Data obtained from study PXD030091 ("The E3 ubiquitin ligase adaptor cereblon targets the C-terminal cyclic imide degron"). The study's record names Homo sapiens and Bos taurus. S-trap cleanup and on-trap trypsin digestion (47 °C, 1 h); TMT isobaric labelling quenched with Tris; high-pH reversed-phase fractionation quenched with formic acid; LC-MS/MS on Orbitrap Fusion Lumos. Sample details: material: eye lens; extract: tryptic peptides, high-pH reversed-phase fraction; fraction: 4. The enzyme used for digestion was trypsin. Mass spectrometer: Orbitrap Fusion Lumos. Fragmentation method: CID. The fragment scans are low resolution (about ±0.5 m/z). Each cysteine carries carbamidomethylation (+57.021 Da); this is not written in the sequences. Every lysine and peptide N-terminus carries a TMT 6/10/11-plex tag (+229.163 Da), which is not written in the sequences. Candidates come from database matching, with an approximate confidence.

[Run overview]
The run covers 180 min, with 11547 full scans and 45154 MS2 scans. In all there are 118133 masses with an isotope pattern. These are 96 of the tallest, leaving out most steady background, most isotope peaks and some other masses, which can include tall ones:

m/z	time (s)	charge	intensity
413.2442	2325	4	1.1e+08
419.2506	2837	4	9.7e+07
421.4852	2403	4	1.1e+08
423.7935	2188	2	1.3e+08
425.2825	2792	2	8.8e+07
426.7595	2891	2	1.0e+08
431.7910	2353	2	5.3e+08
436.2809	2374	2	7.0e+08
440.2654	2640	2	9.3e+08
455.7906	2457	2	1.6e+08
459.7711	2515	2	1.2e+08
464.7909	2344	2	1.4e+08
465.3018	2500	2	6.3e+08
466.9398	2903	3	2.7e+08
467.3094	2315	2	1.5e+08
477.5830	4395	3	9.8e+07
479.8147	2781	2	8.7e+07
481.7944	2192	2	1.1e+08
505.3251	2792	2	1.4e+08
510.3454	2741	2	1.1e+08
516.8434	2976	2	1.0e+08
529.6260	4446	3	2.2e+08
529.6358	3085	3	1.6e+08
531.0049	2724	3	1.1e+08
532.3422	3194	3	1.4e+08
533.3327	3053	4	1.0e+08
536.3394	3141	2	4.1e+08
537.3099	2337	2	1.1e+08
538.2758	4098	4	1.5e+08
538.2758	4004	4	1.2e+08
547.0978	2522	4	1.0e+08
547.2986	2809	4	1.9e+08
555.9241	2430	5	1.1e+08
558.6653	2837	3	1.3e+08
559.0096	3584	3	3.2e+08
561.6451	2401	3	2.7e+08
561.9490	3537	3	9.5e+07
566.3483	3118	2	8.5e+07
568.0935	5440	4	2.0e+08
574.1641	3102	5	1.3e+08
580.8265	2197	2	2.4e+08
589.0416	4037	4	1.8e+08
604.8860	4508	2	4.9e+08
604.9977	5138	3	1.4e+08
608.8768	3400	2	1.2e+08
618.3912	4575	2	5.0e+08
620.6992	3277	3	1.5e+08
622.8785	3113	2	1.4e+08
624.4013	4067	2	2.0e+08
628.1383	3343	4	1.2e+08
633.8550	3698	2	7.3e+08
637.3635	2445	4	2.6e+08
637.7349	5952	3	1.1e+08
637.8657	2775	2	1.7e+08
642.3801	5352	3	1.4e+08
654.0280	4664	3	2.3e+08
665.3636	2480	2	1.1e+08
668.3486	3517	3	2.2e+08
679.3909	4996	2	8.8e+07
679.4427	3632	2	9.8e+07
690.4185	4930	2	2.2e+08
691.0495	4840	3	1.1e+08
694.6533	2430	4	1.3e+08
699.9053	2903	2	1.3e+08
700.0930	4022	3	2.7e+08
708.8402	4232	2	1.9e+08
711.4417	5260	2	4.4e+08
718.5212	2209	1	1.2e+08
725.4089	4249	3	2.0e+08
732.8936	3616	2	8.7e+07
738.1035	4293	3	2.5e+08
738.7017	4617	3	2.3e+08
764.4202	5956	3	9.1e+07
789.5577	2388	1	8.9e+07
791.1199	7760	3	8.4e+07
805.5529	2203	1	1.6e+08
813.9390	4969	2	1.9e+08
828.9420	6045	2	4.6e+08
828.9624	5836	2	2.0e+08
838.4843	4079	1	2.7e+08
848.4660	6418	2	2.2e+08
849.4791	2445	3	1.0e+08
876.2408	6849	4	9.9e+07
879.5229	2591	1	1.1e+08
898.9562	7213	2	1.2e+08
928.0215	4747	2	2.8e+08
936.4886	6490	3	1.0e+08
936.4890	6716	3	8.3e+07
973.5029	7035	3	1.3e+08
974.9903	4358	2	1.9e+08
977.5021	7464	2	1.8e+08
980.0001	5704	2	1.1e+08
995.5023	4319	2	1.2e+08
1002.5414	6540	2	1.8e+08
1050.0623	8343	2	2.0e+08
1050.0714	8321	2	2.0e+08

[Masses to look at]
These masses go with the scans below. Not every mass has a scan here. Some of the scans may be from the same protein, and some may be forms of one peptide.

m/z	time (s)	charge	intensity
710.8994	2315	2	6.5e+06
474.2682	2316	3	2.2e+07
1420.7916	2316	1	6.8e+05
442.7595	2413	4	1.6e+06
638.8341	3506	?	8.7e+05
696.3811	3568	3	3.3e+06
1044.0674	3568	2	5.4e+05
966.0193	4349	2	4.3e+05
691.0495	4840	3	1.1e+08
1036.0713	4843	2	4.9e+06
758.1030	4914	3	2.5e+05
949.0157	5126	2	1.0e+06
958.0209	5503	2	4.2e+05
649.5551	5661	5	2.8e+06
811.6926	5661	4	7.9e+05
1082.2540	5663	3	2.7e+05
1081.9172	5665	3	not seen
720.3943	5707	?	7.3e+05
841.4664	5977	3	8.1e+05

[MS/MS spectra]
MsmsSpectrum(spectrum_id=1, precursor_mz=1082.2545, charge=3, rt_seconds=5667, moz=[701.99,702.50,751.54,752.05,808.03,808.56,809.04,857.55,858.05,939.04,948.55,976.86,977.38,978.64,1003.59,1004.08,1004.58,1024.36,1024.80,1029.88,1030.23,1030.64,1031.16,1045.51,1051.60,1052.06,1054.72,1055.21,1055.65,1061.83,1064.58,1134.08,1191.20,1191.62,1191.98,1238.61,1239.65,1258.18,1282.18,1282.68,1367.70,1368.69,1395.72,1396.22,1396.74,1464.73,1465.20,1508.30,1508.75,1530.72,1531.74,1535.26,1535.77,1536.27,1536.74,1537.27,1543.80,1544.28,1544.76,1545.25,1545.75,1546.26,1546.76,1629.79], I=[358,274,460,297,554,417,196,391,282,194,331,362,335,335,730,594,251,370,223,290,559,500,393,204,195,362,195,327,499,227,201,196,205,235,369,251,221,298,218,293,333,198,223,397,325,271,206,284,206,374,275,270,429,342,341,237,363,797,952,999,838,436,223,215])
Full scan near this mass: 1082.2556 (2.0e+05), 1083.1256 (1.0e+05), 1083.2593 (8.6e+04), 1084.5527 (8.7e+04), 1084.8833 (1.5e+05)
First choice: SHGGLGGSYKVIVYEMENFQGKR via the M+1 peak
Estimated confidence: almost certain, 98%
Other candidates: none
From: Beta-crystallin B3 (CRYBB3, P19141)
Peak identities: [(701.99, "b10^2"), (751.54, "b11^2"), (808.03, "b12^2"), (857.55, "b13^2"), (939.04, "b14^2"), (976.86, "y22^3"), (978.64, "y6"), (1003.59, "b15^2"), (1045.51, "b9"), (1134.08, "b17^2"), (1238.61, "y8"), (1239.65, "y8 iso1"), (1282.68, "y18^2"), (1367.70, "y9"), (1368.69, "y9 iso1"), (1396.22, "y21^2"), (1464.73, "y22^2"), (1530.72, "y10"), (1531.74, "y10 iso1"), (1535.77, "b22^2"), (1629.79, "y11")]

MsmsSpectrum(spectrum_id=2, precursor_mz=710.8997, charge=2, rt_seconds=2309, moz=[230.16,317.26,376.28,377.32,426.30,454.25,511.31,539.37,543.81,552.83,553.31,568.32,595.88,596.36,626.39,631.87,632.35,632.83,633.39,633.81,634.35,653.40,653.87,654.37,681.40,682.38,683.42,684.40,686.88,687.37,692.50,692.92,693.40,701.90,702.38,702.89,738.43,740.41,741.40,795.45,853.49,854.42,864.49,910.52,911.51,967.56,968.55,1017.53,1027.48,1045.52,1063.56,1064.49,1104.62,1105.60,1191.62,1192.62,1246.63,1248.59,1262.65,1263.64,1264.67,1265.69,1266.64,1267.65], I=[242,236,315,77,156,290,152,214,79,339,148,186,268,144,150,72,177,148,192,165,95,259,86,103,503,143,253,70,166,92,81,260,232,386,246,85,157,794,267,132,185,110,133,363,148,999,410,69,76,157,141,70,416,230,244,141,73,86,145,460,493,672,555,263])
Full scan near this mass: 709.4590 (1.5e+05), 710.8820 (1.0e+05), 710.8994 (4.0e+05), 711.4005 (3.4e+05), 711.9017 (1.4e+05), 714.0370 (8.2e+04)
First choice: SHGGLGGSYK
Estimated confidence: almost certain, 99%
Other candidates: none
From: Beta-crystallin B3 (CRYBB3, P19141)
Peak identities: [(317.26, "b1"), (376.28, "y1"), (377.32, "y1 iso1"), (426.30, "a2"), (454.25, "b2"), (511.31, "b3"), (539.37, "y2"), (543.81, "y9-18^2"), (552.83, "y9^2"), (568.32, "b4"), (626.39, "y3"), (653.40, "a5"), (681.40, "b5"), (682.38, "b5 iso1"), (683.42, "y4"), (684.40, "y4 iso1"), (701.90, "precursor-18^2"), (738.43, "b6"), (740.41, "y5"), (741.40, "y5 iso1"), (795.45, "b7"), (853.49, "y6"), (854.42, "y6 iso1"), (864.49, "b8-18"), (910.52, "y7"), (911.51, "y7 iso1"), (967.56, "y8"), (968.55, "y8 iso1"), (1017.53, "a9"), (1027.48, "b9-18"), (1045.52, "b9"), (1104.62, "y9"), (1105.60, "y9 iso1")]

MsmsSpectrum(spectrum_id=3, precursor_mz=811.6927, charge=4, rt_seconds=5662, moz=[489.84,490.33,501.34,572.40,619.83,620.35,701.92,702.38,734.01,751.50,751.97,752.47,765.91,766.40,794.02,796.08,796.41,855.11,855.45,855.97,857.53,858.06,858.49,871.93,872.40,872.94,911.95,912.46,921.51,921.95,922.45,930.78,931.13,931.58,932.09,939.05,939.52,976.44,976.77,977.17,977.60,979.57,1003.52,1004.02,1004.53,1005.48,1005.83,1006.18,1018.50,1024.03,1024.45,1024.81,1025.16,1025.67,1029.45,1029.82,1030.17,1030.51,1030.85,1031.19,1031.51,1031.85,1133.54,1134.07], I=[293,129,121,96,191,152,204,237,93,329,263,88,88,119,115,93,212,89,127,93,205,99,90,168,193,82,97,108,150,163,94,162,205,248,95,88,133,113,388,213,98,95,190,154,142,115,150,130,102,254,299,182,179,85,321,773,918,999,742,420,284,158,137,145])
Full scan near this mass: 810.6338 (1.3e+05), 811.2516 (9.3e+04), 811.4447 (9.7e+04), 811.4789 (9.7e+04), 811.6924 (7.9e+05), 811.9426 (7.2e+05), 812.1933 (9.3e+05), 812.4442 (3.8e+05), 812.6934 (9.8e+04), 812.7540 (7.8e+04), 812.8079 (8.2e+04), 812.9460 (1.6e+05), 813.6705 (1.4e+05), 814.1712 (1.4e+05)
First choice: SHGGLGGSYKVIVYEMENFQGKR
Estimated confidence: almost certain, 99%
Other candidates: none
From: Beta-crystallin B3 (CRYBB3, P19141)
Peak identities: [(701.92, "b10^2"), (751.50, "b11^2"), (857.53, "b13^2"), (871.93, "y12^2"), (921.51, "y13^2"), (939.05, "b14^2"), (976.77, "y22^3"), (1003.52, "b15^2"), (1133.54, "b17^2")]

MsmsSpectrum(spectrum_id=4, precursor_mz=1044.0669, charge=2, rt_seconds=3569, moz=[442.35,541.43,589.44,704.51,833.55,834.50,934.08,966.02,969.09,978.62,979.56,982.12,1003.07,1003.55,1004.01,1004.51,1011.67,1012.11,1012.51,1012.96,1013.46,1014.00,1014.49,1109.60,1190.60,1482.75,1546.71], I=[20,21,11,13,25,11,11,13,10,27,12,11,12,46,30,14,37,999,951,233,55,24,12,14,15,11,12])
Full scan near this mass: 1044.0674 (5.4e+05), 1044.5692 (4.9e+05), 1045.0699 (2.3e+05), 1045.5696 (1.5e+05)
First choice: VIVYEM[Oxidation]ENFQGKR
Estimated confidence: highly likely, 90%
Other candidates: none
From: Beta-crystallin B3 (CRYBB3, P19141)
Peak identities: [(442.35, "b2"), (541.43, "b3"), (589.44, "y3"), (704.51, "b4"), (833.55, "b5"), (834.50, "b5 iso1"), (978.62, "y6"), (979.56, "y6 iso1"), (1109.60, "b7")]

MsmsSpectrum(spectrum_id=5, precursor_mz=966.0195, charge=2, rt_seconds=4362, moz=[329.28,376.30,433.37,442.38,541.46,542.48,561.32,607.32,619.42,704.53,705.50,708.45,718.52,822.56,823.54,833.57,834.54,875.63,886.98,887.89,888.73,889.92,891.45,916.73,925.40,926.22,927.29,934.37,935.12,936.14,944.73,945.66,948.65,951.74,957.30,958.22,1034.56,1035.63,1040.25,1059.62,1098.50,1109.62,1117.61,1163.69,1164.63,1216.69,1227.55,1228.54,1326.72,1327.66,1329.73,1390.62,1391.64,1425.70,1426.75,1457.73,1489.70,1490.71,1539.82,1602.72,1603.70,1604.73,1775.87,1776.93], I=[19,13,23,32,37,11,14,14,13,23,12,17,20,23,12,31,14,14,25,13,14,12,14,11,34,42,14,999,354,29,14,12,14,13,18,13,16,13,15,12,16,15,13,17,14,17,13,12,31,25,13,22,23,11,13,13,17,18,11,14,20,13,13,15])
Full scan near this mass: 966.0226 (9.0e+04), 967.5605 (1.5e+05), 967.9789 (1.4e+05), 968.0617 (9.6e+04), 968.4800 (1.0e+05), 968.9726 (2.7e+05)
Compared with scan 4, this peptide measures about 156.09 Da lighter. Shared peaks include scan 4's b2, b3, b4 and b5. Moved by the same mass: scan 4's y3 to 433.37 (y2 here), y6 to 822.56 (y5 here).
First choice: VIVYEM[Oxidation]ENFQGK
Estimated confidence: almost certain, 99%
Other candidates: none
From: Beta-crystallin B3 (CRYBB3, P19141)
Peak identities: [(433.37, "y2"), (442.38, "b2"), (541.46, "b3"), (542.48, "b3 iso1"), (704.53, "b4"), (705.50, "b4 iso1"), (822.56, "y5"), (823.54, "y5 iso1"), (833.57, "b5"), (834.54, "b5 iso1"), (1390.62, "y9"), (1391.64, "y9 iso1")]

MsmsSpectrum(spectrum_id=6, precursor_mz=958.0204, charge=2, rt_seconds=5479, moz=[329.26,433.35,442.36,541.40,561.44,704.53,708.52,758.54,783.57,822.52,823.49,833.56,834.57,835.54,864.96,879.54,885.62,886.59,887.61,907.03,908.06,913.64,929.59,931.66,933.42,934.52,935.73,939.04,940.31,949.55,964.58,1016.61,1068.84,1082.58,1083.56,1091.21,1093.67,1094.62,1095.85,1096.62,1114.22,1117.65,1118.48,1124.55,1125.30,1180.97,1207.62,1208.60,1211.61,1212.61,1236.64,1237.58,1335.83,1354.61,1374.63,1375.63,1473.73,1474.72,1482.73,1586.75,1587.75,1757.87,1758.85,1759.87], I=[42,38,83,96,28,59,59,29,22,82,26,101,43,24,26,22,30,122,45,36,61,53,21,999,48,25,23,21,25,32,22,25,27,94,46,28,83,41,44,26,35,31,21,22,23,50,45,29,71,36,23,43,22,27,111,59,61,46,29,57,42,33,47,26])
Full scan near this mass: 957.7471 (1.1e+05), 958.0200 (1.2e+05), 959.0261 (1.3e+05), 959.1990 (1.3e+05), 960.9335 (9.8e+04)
Against scan 5, the neutral mass is about 16.00 Da lighter. Recurring here: scan 5's b2, b3, b4, b5, y2 and y5. Moved by the same mass: that scan's y9 to 1374.63.
First choice: VIVYEMENFQGK
Estimated confidence: almost certain, 99%
Other candidates: none
From: Beta-crystallin B3 (CRYBB3, P19141)
Peak identities: [(329.26, "b1"), (433.35, "y2"), (442.36, "b2"), (541.40, "b3"), (561.44, "y3"), (704.53, "b4"), (708.52, "y4"), (822.52, "y5"), (823.49, "y5 iso1"), (833.56, "b5"), (834.57, "b5 iso1"), (964.58, "b6"), (1082.58, "y7"), (1083.56, "y7 iso1"), (1093.67, "b7"), (1094.62, "b7 iso1"), (1207.62, "b8"), (1208.60, "b8 iso1"), (1211.61, "y8"), (1212.61, "y8 iso1"), (1354.61, "b9"), (1374.63, "y9"), (1375.63, "y9 iso1"), (1473.73, "y10"), (1474.72, "y10 iso1"), (1482.73, "b10"), (1586.75, "y11"), (1587.75, "y11 iso1")]

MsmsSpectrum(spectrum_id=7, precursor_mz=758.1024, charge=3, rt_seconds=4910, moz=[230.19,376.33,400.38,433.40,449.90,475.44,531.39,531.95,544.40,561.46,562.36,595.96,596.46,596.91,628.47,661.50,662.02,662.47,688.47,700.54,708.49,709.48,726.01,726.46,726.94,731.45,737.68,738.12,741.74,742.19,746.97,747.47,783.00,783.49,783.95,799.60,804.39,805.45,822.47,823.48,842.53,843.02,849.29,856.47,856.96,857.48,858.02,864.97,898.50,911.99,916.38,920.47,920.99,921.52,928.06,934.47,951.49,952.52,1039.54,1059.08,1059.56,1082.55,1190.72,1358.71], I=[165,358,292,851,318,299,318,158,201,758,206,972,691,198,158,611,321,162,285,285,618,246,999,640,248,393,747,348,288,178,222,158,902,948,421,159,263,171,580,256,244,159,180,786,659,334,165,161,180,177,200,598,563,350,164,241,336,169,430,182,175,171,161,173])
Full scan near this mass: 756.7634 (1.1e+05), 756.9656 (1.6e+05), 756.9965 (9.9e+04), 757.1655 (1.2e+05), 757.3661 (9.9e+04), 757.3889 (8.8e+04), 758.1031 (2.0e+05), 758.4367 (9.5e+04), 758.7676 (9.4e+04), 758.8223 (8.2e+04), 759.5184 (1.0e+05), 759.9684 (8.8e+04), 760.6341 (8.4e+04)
Against scan 6, this peptide measures about 357.26 Da heavier. The peaks in common include that scan's y2, y3, y4, y5 and y7. Shifted by that mass: that scan's b2 to 799.60 (b3 here), b5 to 1190.72 (b6 here).
First choice: KVIVYEMENFQGK
Estimated confidence: almost certain, 99%
Other candidates: none
From: Beta-crystallin B3 (CRYBB3, P19141)
Peak identities: [(376.33, "y1"), (400.38, "b3^2"), (433.40, "y2"), (449.90, "b4^2"), (531.39, "b5^2"), (544.40, "y3-17"), (561.46, "y3"), (562.36, "y3 iso1"), (595.96, "b6^2"), (661.50, "b7^2"), (708.49, "y4"), (709.48, "y4 iso1"), (726.01, "b8^2"), (737.68, "y10^2"), (783.00, "b9^2"), (799.60, "b3"), (822.47, "y5"), (823.48, "y5 iso1"), (856.47, "b10^2"), (920.47, "b11^2"), (951.49, "y6"), (952.52, "y6 iso1"), (1082.55, "y7"), (1190.72, "b6")]

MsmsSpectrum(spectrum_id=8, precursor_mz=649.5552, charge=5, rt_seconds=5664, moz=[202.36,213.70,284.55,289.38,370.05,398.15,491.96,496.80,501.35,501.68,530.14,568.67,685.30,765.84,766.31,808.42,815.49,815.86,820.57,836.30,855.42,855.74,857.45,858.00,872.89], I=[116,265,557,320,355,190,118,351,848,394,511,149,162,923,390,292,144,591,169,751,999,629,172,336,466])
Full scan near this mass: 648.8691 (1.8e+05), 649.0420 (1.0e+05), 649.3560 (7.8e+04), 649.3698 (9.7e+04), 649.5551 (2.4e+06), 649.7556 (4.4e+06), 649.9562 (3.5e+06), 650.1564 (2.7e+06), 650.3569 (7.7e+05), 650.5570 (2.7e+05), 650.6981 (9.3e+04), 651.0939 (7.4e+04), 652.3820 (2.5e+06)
First choice: SHGGLGGSYKVIVYEMENFQGKR
Estimated confidence: highly likely, 90%
Other candidates: none
From: Beta-crystallin B3 (CRYBB3, P19141)
Peak identities: [(284.55, "b4^2"), (289.38, "a1"), (370.05, "b6^2"), (398.15, "b7^2"), (501.35, "b11^3"), (765.84, "y10^2"), (808.42, "b12^2"), (815.86, "y11^2"), (836.30, "y17^3"), (855.42, "y18^3"), (858.00, "b13^2")]

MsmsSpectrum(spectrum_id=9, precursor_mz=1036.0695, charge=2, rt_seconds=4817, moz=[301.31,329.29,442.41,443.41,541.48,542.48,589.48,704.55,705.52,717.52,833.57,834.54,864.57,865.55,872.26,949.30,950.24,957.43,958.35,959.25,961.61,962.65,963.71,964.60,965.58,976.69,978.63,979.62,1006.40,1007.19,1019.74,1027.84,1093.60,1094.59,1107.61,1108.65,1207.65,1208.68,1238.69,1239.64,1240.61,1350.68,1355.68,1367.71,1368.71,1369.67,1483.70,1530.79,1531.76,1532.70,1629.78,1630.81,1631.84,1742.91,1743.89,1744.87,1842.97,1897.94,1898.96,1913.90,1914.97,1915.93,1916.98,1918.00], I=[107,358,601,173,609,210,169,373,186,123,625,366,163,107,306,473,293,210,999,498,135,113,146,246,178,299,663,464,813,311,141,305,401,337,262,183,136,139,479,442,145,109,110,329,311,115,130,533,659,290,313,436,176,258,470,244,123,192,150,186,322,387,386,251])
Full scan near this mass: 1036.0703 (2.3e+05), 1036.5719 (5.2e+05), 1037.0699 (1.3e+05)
Compared with scan 4, this peptide measures about 15.99 Da lighter. Recurring here: that scan's b2, b3, b4, b5, y3 and y6. Moved by the same mass: scan 4's b7 to 1093.60.
First choice: VIVYEMENFQGKR
Estimated confidence: almost certain, 99%
Other candidates: none
From: Beta-crystallin B3 (CRYBB3, P19141)
Peak identities: [(301.31, "a1"), (329.29, "b1"), (442.41, "b2"), (443.41, "b2 iso1"), (541.48, "b3"), (542.48, "b3 iso1"), (589.48, "y3"), (704.55, "b4"), (705.52, "b4 iso1"), (717.52, "y4"), (833.57, "b5"), (834.54, "b5 iso1"), (864.57, "y5"), (865.55, "y5 iso1"), (872.26, "y12^2"), (949.30, "b12^2"), (961.61, "y6-17"), (964.60, "b6"), (965.58, "b6 iso1"), (978.63, "y6"), (979.62, "y6 iso1"), (1093.60, "b7"), (1094.59, "b7 iso1"), (1107.61, "y7"), (1108.65, "y7 iso1"), (1207.65, "b8"), (1238.69, "y8"), (1239.64, "y8 iso1"), (1350.68, "y9-17"), (1367.71, "y9"), (1368.71, "y9 iso1"), (1530.79, "y10"), (1629.78, "y11"), (1742.91, "y12")]

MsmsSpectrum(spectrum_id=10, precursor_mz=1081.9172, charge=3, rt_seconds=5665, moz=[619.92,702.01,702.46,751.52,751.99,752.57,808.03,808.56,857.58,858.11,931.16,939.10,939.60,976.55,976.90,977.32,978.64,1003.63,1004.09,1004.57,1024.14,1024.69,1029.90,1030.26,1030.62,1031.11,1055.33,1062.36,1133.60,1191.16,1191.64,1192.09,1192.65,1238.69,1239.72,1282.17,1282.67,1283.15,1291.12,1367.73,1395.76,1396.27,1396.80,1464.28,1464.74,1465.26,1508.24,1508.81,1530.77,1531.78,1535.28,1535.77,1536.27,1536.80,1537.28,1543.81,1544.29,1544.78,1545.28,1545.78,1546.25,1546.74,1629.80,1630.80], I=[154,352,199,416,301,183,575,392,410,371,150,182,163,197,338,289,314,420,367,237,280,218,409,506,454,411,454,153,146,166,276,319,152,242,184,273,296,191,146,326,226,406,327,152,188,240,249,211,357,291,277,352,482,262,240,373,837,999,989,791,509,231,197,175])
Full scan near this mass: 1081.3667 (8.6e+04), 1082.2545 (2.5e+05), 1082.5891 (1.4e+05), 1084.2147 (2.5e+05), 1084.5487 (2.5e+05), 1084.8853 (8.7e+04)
The same neutral mass as scan 3, at another charge and at about the same time. The peaks in common include that scan's b10^2, b11^2, b13^2, b14^2, b15^2, b17^2 and y22^3.
First choice: SHGGLGGSYKVIVYEMENFQGKR
Estimated confidence: almost certain, 99%
Other candidates: none
From: Beta-crystallin B3 (CRYBB3, P19141)
Peak identities: [(619.92, "y8^2"), (702.01, "b10^2"), (751.52, "b11^2"), (808.03, "b12^2"), (857.58, "b13^2"), (939.10, "b14^2"), (976.90, "y22^3"), (978.64, "y6"), (1003.63, "b15^2"), (1024.14, "b22^3"), (1133.60, "b17^2"), (1238.69, "y8"), (1239.72, "y8 iso1"), (1282.67, "y18^2"), (1367.73, "y9"), (1395.76, "y21^2"), (1464.74, "y22^2"), (1530.77, "y10"), (1531.78, "y10 iso1"), (1535.77, "b22^2"), (1629.80, "y11"), (1630.80, "y11 iso1")]

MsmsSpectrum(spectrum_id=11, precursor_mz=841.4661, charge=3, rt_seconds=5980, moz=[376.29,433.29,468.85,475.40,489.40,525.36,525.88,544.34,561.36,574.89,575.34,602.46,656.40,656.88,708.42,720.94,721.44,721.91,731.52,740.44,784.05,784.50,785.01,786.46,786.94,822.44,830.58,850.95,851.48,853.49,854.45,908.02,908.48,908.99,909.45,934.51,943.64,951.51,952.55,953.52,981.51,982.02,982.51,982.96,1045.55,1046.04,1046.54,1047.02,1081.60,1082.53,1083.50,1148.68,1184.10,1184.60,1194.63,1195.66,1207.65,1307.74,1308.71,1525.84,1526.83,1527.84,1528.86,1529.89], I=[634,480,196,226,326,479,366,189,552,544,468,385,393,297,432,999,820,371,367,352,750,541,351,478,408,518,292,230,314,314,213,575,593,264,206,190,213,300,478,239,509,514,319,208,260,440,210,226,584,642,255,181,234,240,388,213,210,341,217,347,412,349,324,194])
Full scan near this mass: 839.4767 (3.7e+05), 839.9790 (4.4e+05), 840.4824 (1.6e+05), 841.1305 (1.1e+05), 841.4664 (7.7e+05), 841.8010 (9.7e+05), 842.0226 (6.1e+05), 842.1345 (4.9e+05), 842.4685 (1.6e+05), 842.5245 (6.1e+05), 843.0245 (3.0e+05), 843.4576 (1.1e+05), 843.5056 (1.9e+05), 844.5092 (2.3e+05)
Relative to scan 7, this peptide measures about 250.09 Da heavier. Shared peaks include scan 7's y1, y2, y3, y4, y5, y6 and y7. Shifted by that mass, divided by the ion's charge: that scan's b3^2 to 525.36 (b5^2 here), b4^2 to 574.89 (b6^2 here), b5^2 to 656.40 (b7^2 here), b6^2 to 720.94 (b8^2 here), b7^2 to 786.46 (b9^2 here).
First choice: SYKVIVYEMENFQGK
Estimated confidence: almost certain, 99%
Other candidates: none
From: Beta-crystallin B3 (CRYBB3, P19141)
Peak identities: [(376.29, "y1"), (433.29, "y2"), (468.85, "b4^2"), (525.36, "b5^2"), (544.34, "y3-17"), (561.36, "y3"), (574.89, "b6^2"), (656.40, "b7^2"), (708.42, "y4"), (720.94, "b8^2"), (786.46, "b9^2"), (822.44, "y5"), (850.95, "b10^2"), (908.48, "b11^2"), (934.51, "y6-17"), (951.51, "y6"), (982.02, "b12^2"), (1046.04, "b13^2"), (1082.53, "y7"), (1083.50, "y7 iso1"), (1148.68, "b6")]

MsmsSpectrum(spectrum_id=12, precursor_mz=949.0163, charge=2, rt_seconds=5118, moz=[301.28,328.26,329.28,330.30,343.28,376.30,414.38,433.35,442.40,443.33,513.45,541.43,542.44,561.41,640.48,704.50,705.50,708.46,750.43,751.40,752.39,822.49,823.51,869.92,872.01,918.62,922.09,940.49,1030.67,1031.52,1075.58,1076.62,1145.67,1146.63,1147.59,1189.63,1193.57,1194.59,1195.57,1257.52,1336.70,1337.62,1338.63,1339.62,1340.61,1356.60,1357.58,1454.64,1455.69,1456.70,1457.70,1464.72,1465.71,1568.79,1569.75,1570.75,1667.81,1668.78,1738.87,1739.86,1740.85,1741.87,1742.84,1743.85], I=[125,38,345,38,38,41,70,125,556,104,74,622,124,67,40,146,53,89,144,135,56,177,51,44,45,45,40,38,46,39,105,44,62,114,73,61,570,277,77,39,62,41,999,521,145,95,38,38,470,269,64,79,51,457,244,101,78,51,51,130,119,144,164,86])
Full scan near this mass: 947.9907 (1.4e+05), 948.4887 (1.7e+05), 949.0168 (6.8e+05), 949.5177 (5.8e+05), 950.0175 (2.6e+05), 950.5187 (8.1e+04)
First choice: VIVYE[Dehydrated]MENFQGK
Estimated confidence: about even, 45%
Other candidates: VIVYEME[Dehydrated]NFQGK (about even, 40%); something else (less likely, 15%)
From: Beta-crystallin B3 (CRYBB3, P19141)
Peak identities for the first candidate: [(301.28, "a1"), (329.28, "b1"), (376.30, "y1"), (414.38, "a2"), (433.35, "y2"), (442.40, "b2"), (443.33, "b2 iso1"), (513.45, "a3"), (541.43, "b3"), (542.44, "b3 iso1"), (561.41, "y3"), (704.50, "b4"), (705.50, "b4 iso1"), (708.46, "y4"), (822.49, "y5"), (823.51, "y5 iso1"), (918.62, "a6"), (1075.58, "b7"), (1076.62, "b7 iso1"), (1189.63, "b8"), (1193.57, "y8"), (1194.59, "y8 iso1"), (1336.70, "b9"), (1337.62, "b9 iso1"), (1338.63, "y9-18"), (1339.62, "y9-18 iso1"), (1356.60, "y9"), (1357.58, "y9 iso1"), (1455.69, "y10"), (1456.70, "y10 iso1"), (1464.72, "b10"), (1465.71, "b10 iso1"), (1568.79, "y11"), (1569.75, "y11 iso1")]

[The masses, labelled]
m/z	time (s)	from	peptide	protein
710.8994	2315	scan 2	SHGGLGGSYK	CRYBB3
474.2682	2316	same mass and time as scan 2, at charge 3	SHGGLGGSYK	CRYBB3
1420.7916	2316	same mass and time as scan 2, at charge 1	SHGGLGGSYK	CRYBB3
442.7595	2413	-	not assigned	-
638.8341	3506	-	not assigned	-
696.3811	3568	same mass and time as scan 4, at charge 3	VIVYEM[Oxidation]ENFQGKR	CRYBB3
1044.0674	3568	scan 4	VIVYEM[Oxidation]ENFQGKR	CRYBB3
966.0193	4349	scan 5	VIVYEM[Oxidation]ENFQGK	CRYBB3
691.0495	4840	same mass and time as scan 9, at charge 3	VIVYEMENFQGKR	CRYBB3
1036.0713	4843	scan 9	VIVYEMENFQGKR	CRYBB3
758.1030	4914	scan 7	KVIVYEMENFQGK	CRYBB3
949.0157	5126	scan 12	VIVYE[Dehydrated]MENFQGK (site uncertain)	CRYBB3
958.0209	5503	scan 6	VIVYEMENFQGK	CRYBB3
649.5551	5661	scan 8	SHGGLGGSYKVIVYEMENFQGKR	CRYBB3
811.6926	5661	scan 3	SHGGLGGSYKVIVYEMENFQGKR	CRYBB3
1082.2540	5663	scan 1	SHGGLGGSYKVIVYEMENFQGKR via the M+1 peak	CRYBB3
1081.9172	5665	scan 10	SHGGLGGSYKVIVYEMENFQGKR	CRYBB3
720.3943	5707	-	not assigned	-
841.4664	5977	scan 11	SYKVIVYEMENFQGK	CRYBB3

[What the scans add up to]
- Scans 1, 2, 3, 4, 5, 6, 7, 8, 9, 10, 11 and 12: 6 peptides of Beta-crystallin B3 (CRYBB3, P19141). These scans cover residues 16-38 of its 211 residues.